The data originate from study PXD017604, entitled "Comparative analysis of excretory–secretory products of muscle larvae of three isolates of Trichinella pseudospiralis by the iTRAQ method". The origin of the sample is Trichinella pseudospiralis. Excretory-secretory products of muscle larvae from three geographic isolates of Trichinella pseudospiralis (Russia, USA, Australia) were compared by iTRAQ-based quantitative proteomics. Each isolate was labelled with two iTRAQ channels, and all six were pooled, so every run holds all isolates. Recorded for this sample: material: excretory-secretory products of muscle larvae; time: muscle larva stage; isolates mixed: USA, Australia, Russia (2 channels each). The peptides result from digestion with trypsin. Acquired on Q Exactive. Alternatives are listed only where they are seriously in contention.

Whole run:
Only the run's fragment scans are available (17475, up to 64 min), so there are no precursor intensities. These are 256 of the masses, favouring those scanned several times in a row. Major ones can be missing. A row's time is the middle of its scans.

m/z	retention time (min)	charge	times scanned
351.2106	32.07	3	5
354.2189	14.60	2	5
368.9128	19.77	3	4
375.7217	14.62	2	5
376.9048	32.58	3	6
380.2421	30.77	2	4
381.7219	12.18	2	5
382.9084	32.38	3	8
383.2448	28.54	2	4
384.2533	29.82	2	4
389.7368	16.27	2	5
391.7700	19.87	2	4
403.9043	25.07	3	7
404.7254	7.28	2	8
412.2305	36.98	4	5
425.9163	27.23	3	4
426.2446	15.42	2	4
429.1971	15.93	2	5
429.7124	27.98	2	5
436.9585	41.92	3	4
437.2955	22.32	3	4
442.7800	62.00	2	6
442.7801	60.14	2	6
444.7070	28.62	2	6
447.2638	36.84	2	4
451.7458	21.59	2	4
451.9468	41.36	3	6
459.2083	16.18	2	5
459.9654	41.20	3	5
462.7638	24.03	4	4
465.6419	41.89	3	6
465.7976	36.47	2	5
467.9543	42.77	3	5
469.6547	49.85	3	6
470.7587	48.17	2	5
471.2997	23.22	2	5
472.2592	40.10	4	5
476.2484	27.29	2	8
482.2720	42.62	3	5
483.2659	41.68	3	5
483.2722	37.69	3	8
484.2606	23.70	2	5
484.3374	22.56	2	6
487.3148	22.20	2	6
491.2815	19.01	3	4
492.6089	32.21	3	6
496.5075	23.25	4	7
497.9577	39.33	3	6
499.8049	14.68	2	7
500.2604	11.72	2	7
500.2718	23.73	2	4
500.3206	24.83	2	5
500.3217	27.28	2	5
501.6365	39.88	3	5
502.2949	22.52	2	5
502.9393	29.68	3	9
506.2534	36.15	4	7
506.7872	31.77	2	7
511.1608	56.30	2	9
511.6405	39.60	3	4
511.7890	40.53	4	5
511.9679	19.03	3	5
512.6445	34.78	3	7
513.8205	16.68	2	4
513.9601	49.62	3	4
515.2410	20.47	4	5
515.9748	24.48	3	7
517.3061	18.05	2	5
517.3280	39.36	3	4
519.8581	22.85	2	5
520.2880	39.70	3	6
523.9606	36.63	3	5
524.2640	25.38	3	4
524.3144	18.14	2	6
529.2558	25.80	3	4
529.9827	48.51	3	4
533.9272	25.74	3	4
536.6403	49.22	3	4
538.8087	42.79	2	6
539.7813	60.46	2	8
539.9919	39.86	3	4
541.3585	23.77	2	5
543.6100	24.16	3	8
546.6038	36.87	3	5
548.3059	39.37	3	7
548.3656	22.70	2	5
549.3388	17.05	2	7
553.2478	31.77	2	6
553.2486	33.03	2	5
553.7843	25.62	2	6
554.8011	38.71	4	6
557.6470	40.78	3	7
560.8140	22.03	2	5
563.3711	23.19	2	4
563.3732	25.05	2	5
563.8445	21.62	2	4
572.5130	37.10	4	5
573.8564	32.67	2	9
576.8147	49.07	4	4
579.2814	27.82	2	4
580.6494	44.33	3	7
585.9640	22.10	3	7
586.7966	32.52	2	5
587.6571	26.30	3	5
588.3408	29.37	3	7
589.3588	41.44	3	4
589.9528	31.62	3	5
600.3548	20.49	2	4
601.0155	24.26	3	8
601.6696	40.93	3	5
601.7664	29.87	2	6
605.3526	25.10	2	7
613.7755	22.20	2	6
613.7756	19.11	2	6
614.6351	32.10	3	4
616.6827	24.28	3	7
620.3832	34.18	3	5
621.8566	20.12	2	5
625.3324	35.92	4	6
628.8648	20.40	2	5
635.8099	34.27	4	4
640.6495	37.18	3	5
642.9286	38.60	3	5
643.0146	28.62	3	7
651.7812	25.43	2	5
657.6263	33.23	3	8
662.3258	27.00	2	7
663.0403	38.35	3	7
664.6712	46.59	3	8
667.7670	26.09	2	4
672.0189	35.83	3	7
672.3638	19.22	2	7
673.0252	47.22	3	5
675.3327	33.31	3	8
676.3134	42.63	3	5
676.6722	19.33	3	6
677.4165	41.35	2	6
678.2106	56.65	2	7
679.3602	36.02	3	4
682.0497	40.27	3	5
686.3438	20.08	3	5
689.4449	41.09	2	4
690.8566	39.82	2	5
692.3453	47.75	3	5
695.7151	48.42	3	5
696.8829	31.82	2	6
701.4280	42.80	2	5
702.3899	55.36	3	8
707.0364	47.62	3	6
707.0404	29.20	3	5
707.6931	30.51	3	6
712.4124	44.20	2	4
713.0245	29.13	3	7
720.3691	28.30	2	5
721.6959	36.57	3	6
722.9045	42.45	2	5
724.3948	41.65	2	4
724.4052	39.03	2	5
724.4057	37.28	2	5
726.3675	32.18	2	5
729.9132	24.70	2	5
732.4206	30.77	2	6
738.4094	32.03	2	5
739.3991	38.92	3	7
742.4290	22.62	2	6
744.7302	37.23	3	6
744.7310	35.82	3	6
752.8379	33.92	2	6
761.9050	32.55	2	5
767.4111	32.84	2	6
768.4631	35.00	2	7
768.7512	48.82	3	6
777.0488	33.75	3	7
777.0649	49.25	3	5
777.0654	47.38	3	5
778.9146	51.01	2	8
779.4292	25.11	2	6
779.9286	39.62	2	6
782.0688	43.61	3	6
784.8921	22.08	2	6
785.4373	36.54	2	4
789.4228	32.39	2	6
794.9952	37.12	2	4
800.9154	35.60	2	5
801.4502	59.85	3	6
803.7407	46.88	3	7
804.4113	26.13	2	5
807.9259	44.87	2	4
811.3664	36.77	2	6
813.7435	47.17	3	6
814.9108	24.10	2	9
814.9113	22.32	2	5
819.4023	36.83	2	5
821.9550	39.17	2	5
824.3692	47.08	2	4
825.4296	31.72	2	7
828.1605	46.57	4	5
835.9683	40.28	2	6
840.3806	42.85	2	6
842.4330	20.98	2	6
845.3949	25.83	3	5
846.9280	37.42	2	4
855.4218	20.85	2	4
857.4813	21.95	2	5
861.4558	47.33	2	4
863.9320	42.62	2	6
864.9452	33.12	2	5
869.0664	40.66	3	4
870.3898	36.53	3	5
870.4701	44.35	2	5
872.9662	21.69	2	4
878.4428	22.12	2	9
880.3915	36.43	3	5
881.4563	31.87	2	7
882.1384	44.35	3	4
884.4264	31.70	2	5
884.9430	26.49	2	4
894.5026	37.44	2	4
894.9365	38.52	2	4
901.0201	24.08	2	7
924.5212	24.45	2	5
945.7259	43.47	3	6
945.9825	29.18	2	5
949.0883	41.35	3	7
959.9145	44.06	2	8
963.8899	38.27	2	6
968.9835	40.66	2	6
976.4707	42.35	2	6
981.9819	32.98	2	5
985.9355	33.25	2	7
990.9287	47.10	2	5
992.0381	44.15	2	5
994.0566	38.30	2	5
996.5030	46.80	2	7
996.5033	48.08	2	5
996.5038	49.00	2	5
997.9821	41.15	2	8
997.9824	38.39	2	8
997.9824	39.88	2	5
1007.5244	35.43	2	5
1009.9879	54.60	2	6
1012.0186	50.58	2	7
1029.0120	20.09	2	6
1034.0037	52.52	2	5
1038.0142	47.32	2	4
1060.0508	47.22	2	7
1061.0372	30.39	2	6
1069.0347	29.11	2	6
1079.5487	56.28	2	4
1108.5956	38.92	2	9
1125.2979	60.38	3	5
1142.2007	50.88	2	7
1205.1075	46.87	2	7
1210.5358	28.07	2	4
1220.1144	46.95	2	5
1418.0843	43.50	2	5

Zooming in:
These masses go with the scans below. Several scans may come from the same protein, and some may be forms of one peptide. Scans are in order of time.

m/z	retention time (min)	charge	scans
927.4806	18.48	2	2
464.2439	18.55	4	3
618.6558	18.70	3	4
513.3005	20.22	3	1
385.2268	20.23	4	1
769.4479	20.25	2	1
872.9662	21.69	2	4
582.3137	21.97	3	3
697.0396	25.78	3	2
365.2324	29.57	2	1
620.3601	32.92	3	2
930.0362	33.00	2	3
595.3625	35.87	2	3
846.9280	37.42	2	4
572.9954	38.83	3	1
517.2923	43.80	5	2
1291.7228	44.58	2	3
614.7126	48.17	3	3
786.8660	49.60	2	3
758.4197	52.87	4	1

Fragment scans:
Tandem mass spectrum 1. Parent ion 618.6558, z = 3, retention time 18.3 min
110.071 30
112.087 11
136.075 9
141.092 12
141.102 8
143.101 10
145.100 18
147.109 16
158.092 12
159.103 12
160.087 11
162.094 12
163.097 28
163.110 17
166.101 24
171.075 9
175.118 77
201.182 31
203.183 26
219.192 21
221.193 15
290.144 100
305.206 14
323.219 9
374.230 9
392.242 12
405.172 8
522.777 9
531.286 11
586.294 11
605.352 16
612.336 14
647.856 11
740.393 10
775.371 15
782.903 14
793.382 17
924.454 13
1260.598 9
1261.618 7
Proposed peptides:
1. [iTRAQ8plex]-SVNHYRPPPPN[Deamidated]DR (0.99)
From: Serine protease 30 (Tmprss15, A0A0V1F0K8)
What each peak is: 110.071 (imm(H)) | 112.087 (imm(R-NH3)) | 136.075 (imm(Y)) | 158.092 (y1-NH3) | 175.118 (y1) | 290.144 (y2) | 392.242 (b1) | 405.172 (y3) | 522.777 (b6-NH3++) | 531.286 (b6++) | 605.352 (b3) | 775.371 (y7-H2O) | 782.903 (b11++) | 793.382 (y7)

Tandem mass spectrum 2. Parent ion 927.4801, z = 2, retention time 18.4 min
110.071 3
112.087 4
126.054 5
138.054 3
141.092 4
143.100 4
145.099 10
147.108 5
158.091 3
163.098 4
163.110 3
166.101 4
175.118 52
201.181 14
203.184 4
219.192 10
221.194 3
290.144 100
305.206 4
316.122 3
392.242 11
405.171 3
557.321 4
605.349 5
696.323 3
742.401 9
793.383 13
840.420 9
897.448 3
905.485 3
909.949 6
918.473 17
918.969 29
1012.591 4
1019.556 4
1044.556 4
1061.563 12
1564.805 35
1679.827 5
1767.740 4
Same neutral mass as scan 1, in a different charge state and at about the same time. Shared peaks include that scan's b1, b3, y1, y2, y3 and y7.
Proposed peptides:
1. [iTRAQ8plex]-SVNHYRPPPPN[Deamidated]DR (0.99)
From: Serine protease 30 (Tmprss15, A0A0V1F0K8)
What each peak is: 110.071 (imm(H)) | 112.087 (imm(R-NH3)) | 158.091 (y1-NH3) | 175.118 (y1) | 290.144 (y2) | 392.242 (b1) | 405.171 (y3) | 605.349 (b3) | 696.323 (y6) | 742.401 (b4) | 793.383 (y7) | 840.420 (b12++) | 905.485 (b5) | 918.473 (precursor-H2O++) | 918.969 (precursor-NH3++) | 1044.556 (b6-NH3) | 1061.563 (b6) | 1564.805 (b11) | 1679.827 (b12)

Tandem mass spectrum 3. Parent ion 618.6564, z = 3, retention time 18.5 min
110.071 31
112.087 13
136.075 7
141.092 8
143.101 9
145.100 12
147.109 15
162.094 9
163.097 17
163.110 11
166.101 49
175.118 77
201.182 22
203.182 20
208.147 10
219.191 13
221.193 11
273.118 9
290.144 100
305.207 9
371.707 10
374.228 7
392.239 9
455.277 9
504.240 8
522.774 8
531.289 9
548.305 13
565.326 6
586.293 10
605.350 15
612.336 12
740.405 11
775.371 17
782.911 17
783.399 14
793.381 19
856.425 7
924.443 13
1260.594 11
The same neutral mass as scan 2, at another charge and at about the same time. Recurring here: that scan's b1, b3, y1, y2 and y7.
Proposed peptides:
1. [iTRAQ8plex]-SVNHYRPPPPN[Deamidated]DR (0.99)
From: Serine protease 30 (Tmprss15, A0A0V1F0K8)
What each peak is: 110.071 (imm(H)) | 112.087 (imm(R-NH3)) | 136.075 (imm(Y)) | 175.118 (y1) | 273.118 (y2-NH3) | 290.144 (y2) | 371.707 (b4++) | 392.239 (b1) | 504.240 (int(PPPPN[Deamidated])) | 522.774 (b6-NH3++) | 531.289 (b6++) | 605.350 (b3) | 775.371 (y7-H2O) | 782.911 (b11++) | 793.381 (y7)

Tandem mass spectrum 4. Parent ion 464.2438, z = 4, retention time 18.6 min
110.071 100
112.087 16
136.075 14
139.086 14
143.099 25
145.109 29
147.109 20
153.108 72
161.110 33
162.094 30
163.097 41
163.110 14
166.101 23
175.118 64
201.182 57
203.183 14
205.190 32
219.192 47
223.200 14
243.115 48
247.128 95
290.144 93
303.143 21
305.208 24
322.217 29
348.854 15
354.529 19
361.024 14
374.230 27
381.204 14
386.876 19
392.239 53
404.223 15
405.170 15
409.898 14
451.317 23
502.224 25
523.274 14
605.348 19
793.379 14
The same neutral mass as scan 2, in a different charge state and at about the same time. Recurring here: that scan's b1, b3, y1, y2, y3 and y7.
Proposed peptides:
1. [iTRAQ8plex]-SVNHYRPPPPN[Deamidated]DR (0.99)
From: Serine protease 30 (Tmprss15, A0A0V1F0K8)
What each peak is: 110.071 (imm(H)) | 112.087 (imm(R-NH3)) | 136.075 (imm(Y)) | 175.118 (y1) | 290.144 (y2) | 305.208 (cleaved tag) | 354.529 (b6+++) | 386.876 (b7+++) | 392.239 (b1) | 405.170 (y3) | 502.224 (y4) | 605.348 (b3) | 793.379 (y7)

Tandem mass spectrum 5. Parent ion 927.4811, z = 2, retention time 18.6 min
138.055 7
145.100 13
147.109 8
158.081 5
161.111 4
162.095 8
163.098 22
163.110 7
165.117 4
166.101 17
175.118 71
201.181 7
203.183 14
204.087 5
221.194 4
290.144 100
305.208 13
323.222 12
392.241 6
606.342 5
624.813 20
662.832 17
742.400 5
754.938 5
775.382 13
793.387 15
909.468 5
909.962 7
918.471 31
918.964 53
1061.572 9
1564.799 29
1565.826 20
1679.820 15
The same neutral mass as scan 3, in a different charge state and at about the same time. Recurring here: that scan's b1, y1, y2 and y7.
Proposed peptides:
1. [iTRAQ8plex]-SVNHYRPPPPN[Deamidated]DR (0.65)
From: Serine protease 30 (Tmprss15, A0A0V1F0K8), if the peptide is right
What each peak is: 175.118 (y1) | 290.144 (y2) | 305.208 (cleaved tag) | 392.241 (b1) | 742.400 (b4) | 775.382 (y7-H2O) | 793.387 (y7) | 918.471 (precursor-H2O++) | 918.964 (precursor-NH3++) | 1061.572 (b6) | 1564.799 (b11) | 1679.820 (b12)

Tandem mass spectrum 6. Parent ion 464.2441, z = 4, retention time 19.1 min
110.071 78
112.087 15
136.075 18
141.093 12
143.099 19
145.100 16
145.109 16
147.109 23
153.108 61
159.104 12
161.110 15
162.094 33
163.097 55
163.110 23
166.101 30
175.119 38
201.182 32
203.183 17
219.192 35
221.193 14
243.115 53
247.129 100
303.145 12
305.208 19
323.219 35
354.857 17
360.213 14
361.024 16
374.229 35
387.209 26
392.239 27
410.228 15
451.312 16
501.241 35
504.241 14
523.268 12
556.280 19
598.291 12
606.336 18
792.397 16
Proposed peptides:
1. [iTRAQ8plex]-SVN[Deamidated]HYRPPPPNDR (0.95)
From: Serine protease 30 (Tmprss15, A0A0V1F0K8)
What each peak is: 110.071 (imm(H)) | 112.087 (imm(R-NH3)) | 136.075 (imm(Y)) | 175.119 (y1) | 354.857 (b6+++) | 387.209 (b7+++) | 392.239 (b1) | 501.241 (y4) | 523.268 (b6-NH3++) | 556.280 (y9++) | 598.291 (y5) | 606.336 (b3) | 792.397 (y7)

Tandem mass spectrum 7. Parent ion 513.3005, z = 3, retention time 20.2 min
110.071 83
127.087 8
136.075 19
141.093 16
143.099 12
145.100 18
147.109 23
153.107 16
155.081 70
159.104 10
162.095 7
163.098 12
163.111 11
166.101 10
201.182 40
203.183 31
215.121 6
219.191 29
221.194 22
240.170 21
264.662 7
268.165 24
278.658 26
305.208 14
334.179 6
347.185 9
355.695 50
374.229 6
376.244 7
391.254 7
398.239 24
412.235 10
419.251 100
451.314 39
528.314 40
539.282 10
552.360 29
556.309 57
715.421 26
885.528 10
Proposed peptides:
1. [iTRAQ8plex]-NHPGIYTK[iTRAQ8plex] (0.99)
From: Serine protease 30 (Tmprss15, A0A0V1F0K8)
What each peak is: 110.071 (imm(H)) | 127.087 (int(PG-CO)) | 136.075 (imm(Y)) | 155.081 (int(PG)) | 268.165 (int(PGI)) | 278.658 (b2++) | 305.208 (cleaved tag) | 347.185 (b4-NH3++) | 355.695 (b4++) | 391.254 (a1) | 412.235 (b5++) | 419.251 (b1) | 451.314 (y1) | 528.314 (a2) | 539.282 (b2-NH3) | 552.360 (y2) | 556.309 (b2) | 715.421 (y3) | 885.528 (y5)

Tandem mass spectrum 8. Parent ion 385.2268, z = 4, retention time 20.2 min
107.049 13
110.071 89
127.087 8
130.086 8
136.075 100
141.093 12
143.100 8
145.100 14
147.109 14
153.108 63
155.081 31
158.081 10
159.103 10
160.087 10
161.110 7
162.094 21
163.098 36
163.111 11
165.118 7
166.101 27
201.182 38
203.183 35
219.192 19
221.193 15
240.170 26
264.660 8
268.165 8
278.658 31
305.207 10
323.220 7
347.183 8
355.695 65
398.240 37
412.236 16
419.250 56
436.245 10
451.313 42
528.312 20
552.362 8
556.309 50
The same neutral mass as scan 7, in a different charge state and at about the same time. Recurring here: scan 7's b1, b2, b2++, b4++, b5++, y1 and y2.
Proposed peptides:
1. [iTRAQ8plex]-NHPGIYTK[iTRAQ8plex] (0.99)
From: Serine protease 30 (Tmprss15, A0A0V1F0K8)
What each peak is: 110.071 (imm(H)) | 127.087 (int(PG-CO)) | 136.075 (imm(Y)) | 155.081 (int(PG)) | 268.165 (int(PGI)) | 278.658 (b2++) | 305.207 (cleaved tag) | 347.183 (b4-NH3++) | 355.695 (b4++) | 412.236 (b5++) | 419.250 (b1) | 451.313 (y1) | 528.312 (a2) | 552.362 (y2) | 556.309 (b2)

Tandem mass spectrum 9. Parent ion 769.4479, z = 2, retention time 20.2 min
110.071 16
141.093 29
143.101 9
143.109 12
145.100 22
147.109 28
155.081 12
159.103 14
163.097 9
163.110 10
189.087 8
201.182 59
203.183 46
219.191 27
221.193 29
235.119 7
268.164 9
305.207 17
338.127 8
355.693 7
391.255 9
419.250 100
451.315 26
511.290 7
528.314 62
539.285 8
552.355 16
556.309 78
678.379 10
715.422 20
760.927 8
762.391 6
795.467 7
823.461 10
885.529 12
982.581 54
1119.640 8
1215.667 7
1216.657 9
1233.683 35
Same neutral mass as scan 7, in a different charge state and at about the same time. Shared peaks include that scan's b1, b2, b4++, y1, y2, y3 and y5.
Proposed peptides:
1. [iTRAQ8plex]-NHPGIYTK[iTRAQ8plex] (0.99)
From: Serine protease 30 (Tmprss15, A0A0V1F0K8)
What each peak is: 110.071 (imm(H)) | 155.081 (int(PG)) | 235.119 (int(HP)) | 268.164 (int(PGI)) | 305.207 (cleaved tag) | 355.693 (b4++) | 391.255 (a1) | 419.250 (b1) | 451.315 (y1) | 528.314 (a2) | 539.285 (b2-NH3) | 552.355 (y2) | 556.309 (b2) | 715.422 (y3) | 760.927 (precursor-NH3++) | 795.467 (a5) | 823.461 (b5) | 885.529 (y5) | 982.581 (y6) | 1119.640 (y7)

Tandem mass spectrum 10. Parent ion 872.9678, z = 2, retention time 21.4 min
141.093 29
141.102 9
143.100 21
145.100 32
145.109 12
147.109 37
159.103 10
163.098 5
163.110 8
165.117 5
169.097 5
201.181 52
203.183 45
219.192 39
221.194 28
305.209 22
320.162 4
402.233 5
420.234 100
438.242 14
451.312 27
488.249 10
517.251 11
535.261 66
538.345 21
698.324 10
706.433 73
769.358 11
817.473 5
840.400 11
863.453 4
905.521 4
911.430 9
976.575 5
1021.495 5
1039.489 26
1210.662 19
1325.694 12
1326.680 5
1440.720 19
Proposed peptides:
1. [iTRAQ8plex]-N[Deamidated]N[Deamidated]YAAAQPASK[iTRAQ8plex] (0.99)
From: Uncharacterized protein (T4A_10902, A0A0V1E6D1)
What each peak is: 141.102 (int(PA-CO)) | 169.097 (int(PA)) | 305.209 (cleaved tag) | 420.234 (b1) | 451.312 (y1) | 517.251 (b2-H2O) | 535.261 (b2) | 538.345 (y2) | 698.324 (b3) | 706.433 (y4) | 769.358 (b4) | 817.473 (y5-NH3) | 840.400 (b5) | 905.521 (y6) | 911.430 (b6) | 1039.489 (b7) | 1210.662 (y9) | 1325.694 (y10)

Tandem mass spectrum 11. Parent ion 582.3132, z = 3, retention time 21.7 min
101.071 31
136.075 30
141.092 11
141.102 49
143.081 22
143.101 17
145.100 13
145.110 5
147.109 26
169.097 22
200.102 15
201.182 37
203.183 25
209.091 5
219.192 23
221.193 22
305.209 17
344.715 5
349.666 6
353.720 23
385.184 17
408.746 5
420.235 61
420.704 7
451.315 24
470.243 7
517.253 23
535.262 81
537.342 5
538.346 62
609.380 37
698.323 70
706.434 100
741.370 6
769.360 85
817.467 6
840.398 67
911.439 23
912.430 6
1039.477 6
Same neutral mass as scan 10, in a different charge state and at about the same time. The peaks in common include scan 10's b2, b3, b4, b5, b6, y1, y2 and y4.
Proposed peptides:
1. [iTRAQ8plex]-N[Deamidated]N[Deamidated]YAAAQPASK[iTRAQ8plex] (0.99)
From: Uncharacterized protein (T4A_10902, A0A0V1E6D1)
What each peak is: 101.071 (imm(Q)) | 136.075 (imm(Y)) | 141.102 (int(PA-CO)) | 143.081 (int(AA)) | 169.097 (int(PA)) | 200.102 (int(AQ)) | 305.209 (cleaved tag) | 344.715 (y4-H2O++) | 353.720 (y4++) | 408.746 (y5-H2O++) | 420.235 (b1) | 451.315 (y1) | 517.253 (b2-H2O) | 535.262 (b2) | 538.346 (y2) | 609.380 (y3) | 698.323 (b3) | 706.434 (y4) | 741.370 (a4) | 769.360 (b4) | 817.467 (y5-NH3) | 840.398 (b5) | 911.439 (b6)

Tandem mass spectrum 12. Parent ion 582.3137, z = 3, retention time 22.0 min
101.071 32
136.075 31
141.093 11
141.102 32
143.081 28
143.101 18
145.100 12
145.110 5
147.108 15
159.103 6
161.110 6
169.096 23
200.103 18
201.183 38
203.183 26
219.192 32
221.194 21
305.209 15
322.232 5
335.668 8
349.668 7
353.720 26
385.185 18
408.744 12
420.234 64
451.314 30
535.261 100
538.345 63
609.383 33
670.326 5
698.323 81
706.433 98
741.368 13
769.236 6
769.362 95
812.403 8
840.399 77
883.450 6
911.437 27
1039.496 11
Same precursor as scan 11 and at about the same time. The peaks in common include that scan's b4, b5, b6, y1, y2, y3, y4 and y4++.
Proposed peptides:
1. [iTRAQ8plex]-N[Deamidated]N[Deamidated]YAAAQPASK[iTRAQ8plex] (0.99)
From: Uncharacterized protein (T4A_10902, A0A0V1E6D1)
What each peak is: 101.071 (imm(Q)) | 136.075 (imm(Y)) | 141.102 (int(PA-CO)) | 143.081 (int(AA)) | 169.096 (int(PA)) | 200.103 (int(AQ)) | 305.209 (cleaved tag) | 353.720 (y4++) | 408.744 (y5-H2O++) | 420.234 (b1) | 451.314 (y1) | 535.261 (b2) | 538.345 (y2) | 609.383 (y3) | 670.326 (a3) | 698.323 (b3) | 706.433 (y4) | 741.368 (a4) | 769.362 (b4) | 812.403 (a5) | 840.399 (b5) | 911.437 (b6) | 1039.496 (b7)

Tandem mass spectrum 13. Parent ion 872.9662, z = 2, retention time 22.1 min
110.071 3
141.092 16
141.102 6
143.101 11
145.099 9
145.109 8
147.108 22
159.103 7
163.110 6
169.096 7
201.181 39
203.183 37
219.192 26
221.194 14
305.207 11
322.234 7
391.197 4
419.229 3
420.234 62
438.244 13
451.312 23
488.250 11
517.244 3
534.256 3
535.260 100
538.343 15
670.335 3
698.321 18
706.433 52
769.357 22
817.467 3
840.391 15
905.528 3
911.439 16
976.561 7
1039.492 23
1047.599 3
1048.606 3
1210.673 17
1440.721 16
The same neutral mass as scan 11, in a different charge state and at about the same time. Recurring here: scan 11's b2, b3, b4, b5, b6, y1, y2 and y4.
Proposed peptides:
1. [iTRAQ8plex]-N[Deamidated]N[Deamidated]YAAAQPASK[iTRAQ8plex] (0.99)
From: Uncharacterized protein (T4A_10902, A0A0V1E6D1)
What each peak is: 141.102 (int(PA-CO)) | 169.096 (int(PA)) | 305.207 (cleaved tag) | 420.234 (b1) | 451.312 (y1) | 517.244 (b2-H2O) | 535.260 (b2) | 538.343 (y2) | 670.335 (a3) | 698.321 (b3) | 706.433 (y4) | 769.357 (b4) | 817.467 (y5-NH3) | 840.391 (b5) | 905.528 (y6) | 911.439 (b6) | 976.561 (y7) | 1039.492 (b7) | 1047.599 (y8) | 1048.606 (y8 isotope)

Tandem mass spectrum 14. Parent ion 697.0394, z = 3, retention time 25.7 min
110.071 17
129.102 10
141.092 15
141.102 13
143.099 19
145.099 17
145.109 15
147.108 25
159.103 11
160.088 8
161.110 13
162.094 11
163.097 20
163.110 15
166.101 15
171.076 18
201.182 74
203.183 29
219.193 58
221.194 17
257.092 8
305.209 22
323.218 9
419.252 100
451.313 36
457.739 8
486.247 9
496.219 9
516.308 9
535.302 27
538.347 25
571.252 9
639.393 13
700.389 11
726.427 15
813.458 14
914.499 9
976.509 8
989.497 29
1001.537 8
Proposed peptides:
1. [iTRAQ8plex]-NPPSMTGVSTSSTSK[iTRAQ8plex] (0.99)
From: Deoxyribonuclease-2-alpha (DNASE2, A0A0V1JJE5)
What each peak is: 305.209 (cleaved tag) | 419.252 (b1) | 451.313 (y1) | 516.308 (b2) | 538.347 (y2) | 571.252 (int(PPSMTG)) | 639.393 (y3) | 700.389 (b4) | 726.427 (y4) | 813.458 (y5) | 914.499 (y6) | 989.497 (b7) | 1001.537 (y7)

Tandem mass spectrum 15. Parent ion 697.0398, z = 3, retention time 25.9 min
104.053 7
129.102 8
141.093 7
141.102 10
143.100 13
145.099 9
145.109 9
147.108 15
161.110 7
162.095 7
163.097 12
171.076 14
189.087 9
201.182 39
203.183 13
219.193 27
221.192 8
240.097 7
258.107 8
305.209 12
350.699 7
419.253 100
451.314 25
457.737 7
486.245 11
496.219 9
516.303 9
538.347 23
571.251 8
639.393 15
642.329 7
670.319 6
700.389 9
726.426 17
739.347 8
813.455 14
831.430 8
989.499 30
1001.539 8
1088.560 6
The same precursor as scan 14 and at about the same time. The peaks in common include scan 14's b4, b7, y1, y2, y3, y4, y5 and y7.
Proposed peptides:
1. [iTRAQ8plex]-NPPSMTGVSTSSTSK[iTRAQ8plex] (0.99)
From: Deoxyribonuclease-2-alpha (DNASE2, A0A0V1JJE5)
What each peak is: 104.053 (imm(M)) | 171.076 (int(ST-H2O)) | 189.087 (int(ST)) | 305.209 (cleaved tag) | 419.253 (b1) | 451.314 (y1) | 516.303 (b2) | 538.347 (y2) | 571.251 (int(PPSMTG)) | 639.393 (y3) | 700.389 (b4) | 726.426 (y4) | 813.455 (y5) | 831.430 (b5) | 989.499 (b7) | 1001.539 (y7) | 1088.560 (b8)

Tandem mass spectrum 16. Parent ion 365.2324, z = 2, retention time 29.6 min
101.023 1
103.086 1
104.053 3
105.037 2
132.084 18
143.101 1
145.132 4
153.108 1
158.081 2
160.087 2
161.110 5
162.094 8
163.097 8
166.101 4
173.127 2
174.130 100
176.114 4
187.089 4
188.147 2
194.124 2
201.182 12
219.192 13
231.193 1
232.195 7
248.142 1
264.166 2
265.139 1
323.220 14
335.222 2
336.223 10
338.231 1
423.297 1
Proposed peptides: no peptide assigned

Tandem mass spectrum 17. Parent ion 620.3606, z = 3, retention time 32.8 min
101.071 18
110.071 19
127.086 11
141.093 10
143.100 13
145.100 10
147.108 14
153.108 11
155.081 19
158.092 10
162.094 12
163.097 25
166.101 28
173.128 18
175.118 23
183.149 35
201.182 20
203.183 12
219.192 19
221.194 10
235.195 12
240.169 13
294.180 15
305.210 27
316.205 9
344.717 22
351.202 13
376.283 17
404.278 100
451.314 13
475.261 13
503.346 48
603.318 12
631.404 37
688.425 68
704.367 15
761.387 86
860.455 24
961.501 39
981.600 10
Proposed peptides:
1. [iTRAQ8plex]-VVQGPITVGTQQATR (0.99)
From: Deoxyribonuclease-2-alpha (DNASE2, A0A0V1JJE5)
What each peak is: 101.071 (imm(Q)) | 127.086 (int(GP-CO)) | 155.081 (int(GP)) | 158.092 (y1-NH3) | 175.118 (y1) | 305.210 (cleaved tag) | 376.283 (a1) | 404.278 (b1) | 475.261 (y4) | 503.346 (b2) | 603.318 (y5) | 631.404 (b3) | 688.425 (b4) | 704.367 (y6) | 761.387 (y7) | 860.455 (y8) | 961.501 (y9) | 981.600 (b7-H2O)

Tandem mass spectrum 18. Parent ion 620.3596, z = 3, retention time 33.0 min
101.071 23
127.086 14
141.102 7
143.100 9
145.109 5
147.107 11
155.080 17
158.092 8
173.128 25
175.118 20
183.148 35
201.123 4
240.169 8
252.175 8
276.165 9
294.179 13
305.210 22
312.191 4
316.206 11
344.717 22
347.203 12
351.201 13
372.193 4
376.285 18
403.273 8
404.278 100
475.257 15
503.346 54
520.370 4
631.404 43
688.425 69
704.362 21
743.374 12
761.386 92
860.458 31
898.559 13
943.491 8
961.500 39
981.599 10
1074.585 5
Same precursor as scan 17 and at about the same time. Shared peaks include scan 17's b3, b4, y1, y4, y6, y7, y8 and y9.
Proposed peptides:
1. [iTRAQ8plex]-VVQGPITVGTQQATR (0.99)
From: Deoxyribonuclease-2-alpha (DNASE2, A0A0V1JJE5)
What each peak is: 101.071 (imm(Q)) | 127.086 (int(GP-CO)) | 155.080 (int(GP)) | 158.092 (y1-NH3) | 173.128 (int(TV-CO)) | 175.118 (y1) | 201.123 (int(TV)) | 276.165 (y2) | 294.179 (int(PIT-H2O)) | 305.210 (cleaved tag) | 312.191 (int(PIT)) | 347.203 (y3) | 372.193 (y7-H2O++) | 376.285 (a1) | 404.278 (b1) | 475.257 (y4) | 503.346 (b2) | 631.404 (b3) | 688.425 (b4) | 704.362 (y6) | 743.374 (y7-H2O) | 761.386 (y7) | 860.458 (y8) | 898.559 (b6) | 943.491 (y9-H2O) | 961.500 (y9) | 981.599 (b7-H2O) | 1074.585 (y10)

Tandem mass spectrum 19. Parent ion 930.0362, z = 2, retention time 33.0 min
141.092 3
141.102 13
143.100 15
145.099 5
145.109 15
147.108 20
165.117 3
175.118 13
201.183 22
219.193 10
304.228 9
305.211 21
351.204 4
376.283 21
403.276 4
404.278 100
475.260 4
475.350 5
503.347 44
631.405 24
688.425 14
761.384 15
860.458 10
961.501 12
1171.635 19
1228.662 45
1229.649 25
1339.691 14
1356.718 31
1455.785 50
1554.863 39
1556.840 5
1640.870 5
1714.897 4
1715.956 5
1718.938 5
Same neutral mass as scan 18, in a different charge state and at about the same time. Recurring here: that scan's b2, b3, b4, y1, y4, y7, y8 and y9.
Proposed peptides:
1. [iTRAQ8plex]-VVQGPITVGTQQATR (0.99)
From: Deoxyribonuclease-2-alpha (DNASE2, A0A0V1JJE5)
What each peak is: 175.118 (y1) | 305.211 (cleaved tag) | 376.283 (a1) | 404.278 (b1) | 475.260 (y4) | 475.350 (a2) | 503.347 (b2) | 631.405 (b3) | 688.425 (b4) | 761.384 (y7) | 860.458 (y8) | 961.501 (y9) | 1171.635 (y11) | 1228.662 (y12) | 1339.691 (y13-NH3) | 1356.718 (y13) | 1455.785 (y14)

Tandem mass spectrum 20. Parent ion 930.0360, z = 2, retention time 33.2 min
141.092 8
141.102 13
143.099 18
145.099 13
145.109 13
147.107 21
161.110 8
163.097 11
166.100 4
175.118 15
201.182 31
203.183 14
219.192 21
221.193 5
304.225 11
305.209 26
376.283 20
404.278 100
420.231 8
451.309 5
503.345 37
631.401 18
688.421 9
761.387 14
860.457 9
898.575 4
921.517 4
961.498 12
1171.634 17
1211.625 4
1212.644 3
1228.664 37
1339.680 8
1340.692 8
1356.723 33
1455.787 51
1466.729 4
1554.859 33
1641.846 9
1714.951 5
Same precursor as scan 19 and at about the same time. Shared peaks include scan 19's y1, y7, y8, y9, y11, y12, y13 and y14.
Proposed peptides:
1. [iTRAQ8plex]-VVQGPITVGTQQATR (0.99)
From: Deoxyribonuclease-2-alpha (DNASE2, A0A0V1JJE5)
What each peak is: 175.118 (y1) | 305.209 (cleaved tag) | 376.283 (a1) | 404.278 (b1) | 503.345 (b2) | 631.401 (b3) | 688.421 (b4) | 761.387 (y7) | 860.457 (y8) | 898.575 (b6) | 921.517 (precursor-NH3++) | 961.498 (y9) | 1171.634 (y11) | 1211.625 (y12-NH3) | 1228.664 (y12) | 1339.680 (y13-NH3) | 1340.692 (y13-NH3 isotope) | 1356.723 (y13) | 1455.787 (y14)

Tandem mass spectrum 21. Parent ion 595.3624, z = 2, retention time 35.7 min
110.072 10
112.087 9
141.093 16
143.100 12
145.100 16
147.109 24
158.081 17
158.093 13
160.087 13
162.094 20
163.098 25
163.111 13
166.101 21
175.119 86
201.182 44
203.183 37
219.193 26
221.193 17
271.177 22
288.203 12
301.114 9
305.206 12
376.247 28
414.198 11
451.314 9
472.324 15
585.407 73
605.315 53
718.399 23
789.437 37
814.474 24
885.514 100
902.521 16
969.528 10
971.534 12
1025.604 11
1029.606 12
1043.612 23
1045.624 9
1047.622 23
Proposed peptides:
1. [iTRAQ8plex]-ANDIAILR (0.99)
From: Serine protease 30 (Tmprss15, A0A0V1F0K8)
What each peak is: 112.087 (imm(R-NH3)) | 158.093 (y1-NH3) | 175.119 (y1) | 271.177 (y2-NH3) | 288.203 (y2) | 376.247 (b1) | 414.198 (int(NDIA)) | 472.324 (y4) | 585.407 (y5) | 605.315 (b3) | 718.399 (b4) | 789.437 (b5) | 814.474 (y7) | 902.521 (b6)

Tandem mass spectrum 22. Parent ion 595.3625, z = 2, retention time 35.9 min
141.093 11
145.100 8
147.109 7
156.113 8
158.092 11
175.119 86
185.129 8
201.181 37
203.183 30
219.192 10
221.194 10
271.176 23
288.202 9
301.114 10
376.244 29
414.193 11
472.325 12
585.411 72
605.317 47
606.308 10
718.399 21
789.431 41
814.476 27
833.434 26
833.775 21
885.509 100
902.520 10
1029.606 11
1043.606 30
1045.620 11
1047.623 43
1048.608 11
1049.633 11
The same precursor as scan 21 and at about the same time. Shared peaks include scan 21's b4, b5, b6, y1, y2, y4, y5 and y7.
Proposed peptides:
1. [iTRAQ8plex]-ANDIAILR (0.98)
From: Serine protease 30 (Tmprss15, A0A0V1F0K8)
What each peak is: 158.092 (y1-NH3) | 175.119 (y1) | 185.129 (int(IA)) | 271.176 (y2-NH3) | 288.202 (y2) | 376.244 (b1) | 414.193 (int(NDIA)) | 472.325 (y4) | 585.411 (y5) | 605.317 (b3) | 718.399 (b4) | 789.431 (b5) | 814.476 (y7) | 902.520 (b6)

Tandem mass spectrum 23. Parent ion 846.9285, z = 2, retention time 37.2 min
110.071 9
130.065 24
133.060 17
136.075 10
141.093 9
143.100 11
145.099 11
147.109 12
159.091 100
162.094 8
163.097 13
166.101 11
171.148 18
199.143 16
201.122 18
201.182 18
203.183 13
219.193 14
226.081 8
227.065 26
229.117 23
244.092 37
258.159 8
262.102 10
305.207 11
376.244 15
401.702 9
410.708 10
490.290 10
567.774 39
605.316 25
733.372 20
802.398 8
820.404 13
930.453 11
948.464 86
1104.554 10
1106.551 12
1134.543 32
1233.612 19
Proposed peptides:
1. [iTRAQ8plex]-ANDQSQWVVVEN (0.99)
From: Deoxyribonuclease-2-alpha (DNASE2, A0A0V1JJE5)
What each peak is: 133.060 (y1) | 159.091 (imm(W)) | 171.148 (int(VV-CO)) | 199.143 (int(VV)) | 201.122 (int(VE-CO)) | 229.117 (int(VE)) | 244.092 (y2-H2O) | 262.102 (y2) | 376.244 (b1) | 490.290 (b2) | 605.316 (b3) | 733.372 (b4) | 802.398 (b5-H2O) | 820.404 (b5) | 930.453 (b6-H2O) | 948.464 (b6) | 1106.551 (a7) | 1134.543 (b7) | 1233.612 (b8)

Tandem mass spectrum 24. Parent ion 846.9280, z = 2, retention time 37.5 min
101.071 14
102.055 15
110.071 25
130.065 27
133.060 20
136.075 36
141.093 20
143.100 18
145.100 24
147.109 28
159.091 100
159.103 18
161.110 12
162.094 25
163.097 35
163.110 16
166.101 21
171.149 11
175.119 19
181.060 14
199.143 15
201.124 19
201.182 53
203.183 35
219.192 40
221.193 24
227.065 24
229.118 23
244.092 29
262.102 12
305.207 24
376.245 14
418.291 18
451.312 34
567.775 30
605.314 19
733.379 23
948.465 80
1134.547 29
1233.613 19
The same precursor as scan 23 and at about the same time. The peaks in common include scan 23's b1, b3, b4, b6, b7, b8, y1 and y2.
Proposed peptides:
1. [iTRAQ8plex]-ANDQSQWVVVEN (0.99)
From: Deoxyribonuclease-2-alpha (DNASE2, A0A0V1JJE5)
What each peak is: 101.071 (imm(Q)) | 102.055 (imm(E)) | 133.060 (y1) | 159.091 (imm(W)) | 244.092 (y2-H2O) | 262.102 (y2) | 376.245 (b1) | 605.314 (b3) | 733.379 (b4) | 948.465 (b6) | 1134.547 (b7) | 1233.613 (b8)

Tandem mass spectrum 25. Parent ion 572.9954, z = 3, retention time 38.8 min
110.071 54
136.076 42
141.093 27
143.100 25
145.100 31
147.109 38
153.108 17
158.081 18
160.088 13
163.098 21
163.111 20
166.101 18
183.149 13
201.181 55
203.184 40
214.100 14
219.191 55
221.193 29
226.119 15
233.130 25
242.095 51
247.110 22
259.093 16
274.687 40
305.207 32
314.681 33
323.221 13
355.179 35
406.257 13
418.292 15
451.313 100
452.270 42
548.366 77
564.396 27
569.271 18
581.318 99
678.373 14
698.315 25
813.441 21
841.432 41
Proposed peptides:
1. [iTRAQ8plex]-FEPYLTNPK[iTRAQ8plex] (0.99)
From: Serine protease 30 (Tmprss15, A0A0V1F0K8)
What each peak is: 136.076 (imm(Y)) | 274.687 (y2++) | 305.207 (cleaved tag) | 451.313 (y1) | 548.366 (y2) | 581.318 (b2) | 678.373 (b3) | 813.441 (a4) | 841.432 (b4)

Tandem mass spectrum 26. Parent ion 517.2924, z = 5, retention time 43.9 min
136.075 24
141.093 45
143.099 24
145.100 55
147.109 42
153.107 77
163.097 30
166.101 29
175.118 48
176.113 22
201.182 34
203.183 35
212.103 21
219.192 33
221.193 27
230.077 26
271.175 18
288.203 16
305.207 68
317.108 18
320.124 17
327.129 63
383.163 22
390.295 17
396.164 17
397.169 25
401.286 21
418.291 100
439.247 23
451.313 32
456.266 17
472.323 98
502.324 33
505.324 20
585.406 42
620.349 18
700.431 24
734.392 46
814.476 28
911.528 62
Proposed peptides:
1. [iTRAQ8plex]-ISDNFGDVSK[iTRAQ8plex]PNDIALLR (0.99)
From: Serine protease 30 (Tmprss15, A0A0V1F0K8) (or a close relative)
What each peak is: 175.118 (y1) | 212.103 (int(PN)) | 230.077 (int(DN)) | 271.175 (y2-NH3) | 288.203 (y2) | 317.108 (int(SDN)) | 320.124 (int(FGD)) | 327.129 (int(PND)) | 401.286 (y3) | 418.291 (b1) | 456.266 (y8++) | 472.323 (y4) | 505.324 (b2) | 585.406 (y5) | 620.349 (b3) | 700.431 (y6) | 734.392 (b4) | 814.476 (y7) | 911.528 (y8)

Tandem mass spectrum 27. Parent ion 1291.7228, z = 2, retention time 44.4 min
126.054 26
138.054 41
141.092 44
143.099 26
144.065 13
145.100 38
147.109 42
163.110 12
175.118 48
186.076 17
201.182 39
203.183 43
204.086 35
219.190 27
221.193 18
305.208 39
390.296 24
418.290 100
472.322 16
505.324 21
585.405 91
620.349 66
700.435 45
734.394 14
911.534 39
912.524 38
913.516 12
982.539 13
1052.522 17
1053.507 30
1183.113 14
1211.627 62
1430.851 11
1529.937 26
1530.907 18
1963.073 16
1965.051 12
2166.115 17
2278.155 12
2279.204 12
Same neutral mass as scan 26, at another charge. The peaks in common include scan 26's b2, b3, b4, y1, y4, y5, y6 and y8.
Proposed peptides:
1. [iTRAQ8plex]-ISDNFGDVSK[iTRAQ8plex]PNDIALLR (0.99)
From: Serine protease 30 (Tmprss15, A0A0V1F0K8) (or a close relative)
What each peak is: 175.118 (y1) | 390.296 (a1) | 418.290 (b1) | 472.322 (y4) | 505.324 (b2) | 585.405 (y5) | 620.349 (b3) | 700.435 (y6) | 734.394 (b4) | 911.534 (y8) | 1053.507 (b7) | 1430.851 (y10) | 1529.937 (y11) | 1963.073 (y15)

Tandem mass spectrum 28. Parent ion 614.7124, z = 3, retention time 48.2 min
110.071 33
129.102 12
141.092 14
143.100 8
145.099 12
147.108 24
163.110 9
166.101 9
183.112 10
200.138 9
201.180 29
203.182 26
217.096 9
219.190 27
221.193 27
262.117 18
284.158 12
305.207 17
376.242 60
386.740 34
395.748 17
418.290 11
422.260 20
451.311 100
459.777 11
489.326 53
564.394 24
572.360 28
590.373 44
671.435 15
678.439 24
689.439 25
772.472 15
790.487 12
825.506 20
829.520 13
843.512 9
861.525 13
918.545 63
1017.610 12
Proposed peptides:
1. [iTRAQ8plex]-AITVTAGVFNIK[iTRAQ8plex] (0.99)
From: Serine protease 30 (Tmprss15, A0A0V1F0K8)
What each peak is: 262.117 (int(FN)) | 305.207 (cleaved tag) | 376.242 (b1) | 451.311 (y1) | 489.326 (b2) | 564.394 (y2) | 572.360 (b3-H2O) | 590.373 (b3) | 671.435 (b4-H2O) | 678.439 (y3) | 689.439 (b4) | 772.472 (b5-H2O) | 790.487 (b5) | 825.506 (y4) | 843.512 (b6-H2O) | 861.525 (b6) | 918.545 (b7) | 1017.610 (b8)

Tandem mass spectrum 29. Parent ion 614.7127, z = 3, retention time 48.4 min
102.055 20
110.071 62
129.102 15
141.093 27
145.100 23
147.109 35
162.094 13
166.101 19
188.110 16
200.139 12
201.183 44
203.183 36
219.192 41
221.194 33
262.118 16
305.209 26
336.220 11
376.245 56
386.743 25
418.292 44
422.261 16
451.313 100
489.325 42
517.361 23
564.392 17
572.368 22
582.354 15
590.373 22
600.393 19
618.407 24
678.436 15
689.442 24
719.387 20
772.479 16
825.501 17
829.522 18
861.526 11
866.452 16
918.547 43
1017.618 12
Same precursor as scan 28 and at about the same time. The peaks in common include scan 28's b4, b6, b7, b8, y1, y2, y3 and y4.
Proposed peptides:
1. [iTRAQ8plex]-AITVTAGVFNIK[iTRAQ8plex] (0.99)
From: Serine protease 30 (Tmprss15, A0A0V1F0K8)
What each peak is: 305.209 (cleaved tag) | 376.245 (b1) | 451.313 (y1) | 489.325 (b2) | 564.392 (y2) | 572.368 (b3-H2O) | 590.373 (b3) | 678.436 (y3) | 689.442 (b4) | 772.479 (b5-H2O) | 825.501 (y4) | 861.526 (b6) | 918.547 (b7) | 1017.618 (b8)

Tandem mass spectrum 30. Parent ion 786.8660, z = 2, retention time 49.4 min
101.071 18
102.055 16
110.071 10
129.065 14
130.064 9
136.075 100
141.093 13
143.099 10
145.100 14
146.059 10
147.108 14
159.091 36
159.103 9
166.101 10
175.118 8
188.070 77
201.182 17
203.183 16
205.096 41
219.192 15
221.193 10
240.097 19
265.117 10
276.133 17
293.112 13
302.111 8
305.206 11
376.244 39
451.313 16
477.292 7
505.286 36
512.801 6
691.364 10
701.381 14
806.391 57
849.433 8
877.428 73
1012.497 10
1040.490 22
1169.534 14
Proposed peptides:
1. [iTRAQ8plex]-AEWDAYEQAW (0.99)
From: Uncharacterized protein (T4A_10902, A0A0V1E6D1)
What each peak is: 101.071 (imm(Q)) | 102.055 (imm(E)) | 136.075 (imm(Y)) | 159.091 (imm(W)) | 205.096 (y1) | 265.117 (int(YE-CO)) | 276.133 (y2) | 293.112 (int(YE)) | 302.111 (int(WD)) | 376.244 (b1) | 477.292 (a2) | 505.286 (b2) | 691.364 (b3) | 806.391 (b4) | 849.433 (a5) | 877.428 (b5) | 1012.497 (a6) | 1040.490 (b6) | 1169.534 (b7)

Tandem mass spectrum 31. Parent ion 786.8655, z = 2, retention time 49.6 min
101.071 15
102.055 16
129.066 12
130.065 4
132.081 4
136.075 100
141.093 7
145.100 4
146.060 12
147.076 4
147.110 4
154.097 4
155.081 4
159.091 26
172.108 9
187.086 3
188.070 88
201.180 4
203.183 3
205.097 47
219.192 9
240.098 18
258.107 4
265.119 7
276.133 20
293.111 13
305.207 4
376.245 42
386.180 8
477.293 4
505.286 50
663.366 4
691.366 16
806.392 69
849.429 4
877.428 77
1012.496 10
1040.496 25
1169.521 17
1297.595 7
The same precursor as scan 30 and at about the same time. The peaks in common include scan 30's b2, b3, b4, b5, b6, b7, y1 and y2.
Proposed peptides:
1. [iTRAQ8plex]-AEWDAYEQAW (0.99)
From: Uncharacterized protein (T4A_10902, A0A0V1E6D1)
What each peak is: 101.071 (imm(Q)) | 102.055 (imm(E)) | 136.075 (imm(Y)) | 159.091 (imm(W)) | 187.086 (y1-H2O) | 205.097 (y1) | 240.098 (int(EQ-H2O)) | 258.107 (int(EQ)) | 276.133 (y2) | 293.111 (int(YE)) | 376.245 (b1) | 386.180 (y3-H2O) | 477.293 (a2) | 505.286 (b2) | 663.366 (a3) | 691.366 (b3) | 806.392 (b4) | 849.429 (a5) | 877.428 (b5) | 1012.496 (a6) | 1040.496 (b6) | 1169.521 (b7) | 1297.595 (b8)

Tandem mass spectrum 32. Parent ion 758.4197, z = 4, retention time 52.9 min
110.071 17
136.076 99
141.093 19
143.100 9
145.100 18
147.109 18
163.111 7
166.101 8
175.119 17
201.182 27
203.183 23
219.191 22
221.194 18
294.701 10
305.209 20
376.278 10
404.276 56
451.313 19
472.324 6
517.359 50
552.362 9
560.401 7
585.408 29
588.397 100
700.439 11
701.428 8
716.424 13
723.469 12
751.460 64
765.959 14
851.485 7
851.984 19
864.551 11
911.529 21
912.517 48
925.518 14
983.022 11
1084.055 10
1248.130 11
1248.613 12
Against scan 27, this peptide measures about 448.22 Da heavier. The peaks in common include that scan's y1, y4, y5 and y6.
Proposed peptides:
1. [iTRAQ8plex]-VLAYISDN[Deamidated]FGDVSK[iTRAQ8plex]PN[Deamidated]DIALLR (0.95)
From: Serine protease 30 (Tmprss15, A0A0V1F0K8) (or a close relative)
What each peak is: 136.076 (imm(Y)) | 175.119 (y1) | 404.276 (b1) | 472.324 (y4) | 517.359 (b2) | 560.401 (a3) | 585.408 (y5) | 588.397 (b3) | 700.439 (y6) | 716.424 (y10++) | 723.469 (a4) | 751.460 (b4) | 765.959 (y11++) | 851.984 (y13++) | 864.551 (b5) | 912.517 (y8) | 925.518 (y14++) | 983.022 (y15++) | 1084.055 (y17++)

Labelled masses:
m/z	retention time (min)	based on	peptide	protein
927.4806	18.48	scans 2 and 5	[iTRAQ8plex]-SVNHYRPPPPN[Deamidated]DR	Tmprss15
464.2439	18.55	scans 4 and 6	[iTRAQ8plex]-SVNHYRPPPPN[Deamidated]DR	Tmprss15
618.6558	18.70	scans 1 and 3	[iTRAQ8plex]-SVNHYRPPPPN[Deamidated]DR	Tmprss15
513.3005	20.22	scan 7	[iTRAQ8plex]-NHPGIYTK[iTRAQ8plex]	Tmprss15
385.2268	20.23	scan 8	[iTRAQ8plex]-NHPGIYTK[iTRAQ8plex]	Tmprss15
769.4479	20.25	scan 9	[iTRAQ8plex]-NHPGIYTK[iTRAQ8plex]	Tmprss15
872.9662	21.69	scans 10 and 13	[iTRAQ8plex]-N[Deamidated]N[Deamidated]YAAAQPASK[iTRAQ8plex]	Uncharacterized protein (A0A0V1E6D1)
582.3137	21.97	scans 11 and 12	[iTRAQ8plex]-N[Deamidated]N[Deamidated]YAAAQPASK[iTRAQ8plex]	Uncharacterized protein (A0A0V1E6D1)
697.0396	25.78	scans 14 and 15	[iTRAQ8plex]-NPPSMTGVSTSSTSK[iTRAQ8plex]	DNASE2
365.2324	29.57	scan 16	unknown	-
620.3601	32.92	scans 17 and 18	[iTRAQ8plex]-VVQGPITVGTQQATR	DNASE2
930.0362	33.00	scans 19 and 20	[iTRAQ8plex]-VVQGPITVGTQQATR	DNASE2
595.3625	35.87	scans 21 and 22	[iTRAQ8plex]-ANDIAILR	Tmprss15
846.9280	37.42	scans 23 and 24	[iTRAQ8plex]-ANDQSQWVVVEN	DNASE2
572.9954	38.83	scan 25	[iTRAQ8plex]-FEPYLTNPK[iTRAQ8plex]	Tmprss15
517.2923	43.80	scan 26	[iTRAQ8plex]-ISDNFGDVSK[iTRAQ8plex]PNDIALLR	Tmprss15 (or a close relative)
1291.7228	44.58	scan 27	[iTRAQ8plex]-ISDNFGDVSK[iTRAQ8plex]PNDIALLR	Tmprss15 (or a close relative)
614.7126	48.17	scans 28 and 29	[iTRAQ8plex]-AITVTAGVFNIK[iTRAQ8plex]	Tmprss15
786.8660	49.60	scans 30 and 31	[iTRAQ8plex]-AEWDAYEQAW	Uncharacterized protein (A0A0V1E6D1)
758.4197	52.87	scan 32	[iTRAQ8plex]-VLAYISDN[Deamidated]FGDVSK[iTRAQ8plex]PN[Deamidated]DIALLR	Tmprss15 (or a close relative)

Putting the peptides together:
- Scans 1, 2, 3, 4, 6, 7, 8, 9, 21, 22, 25, 26, 27, 28, 29 and 32: 7 peptides of Serine protease 30 (Tmprss15, A0A0V1F0K8). These scans cover residues 128-139, 165-172, 285-292, 613-625, 667-675 and 766-787 of its 1119 residues. 2 of the peptides could also come from a close relative. Scan 5 may belong here too.
- Scans 10, 11, 12, 13, 30 and 31: 2 peptides of Uncharacterized protein (T4A_10902, A0A0V1E6D1). These scans cover residues 46-55 and 58-68 of its 86 residues.
- Scans 14, 15, 17, 18, 19, 20, 23 and 24: 3 peptides of Deoxyribonuclease-2-alpha (DNASE2, A0A0V1JJE5). These scans cover residues 709-723 and 886-912 of its 1363 residues.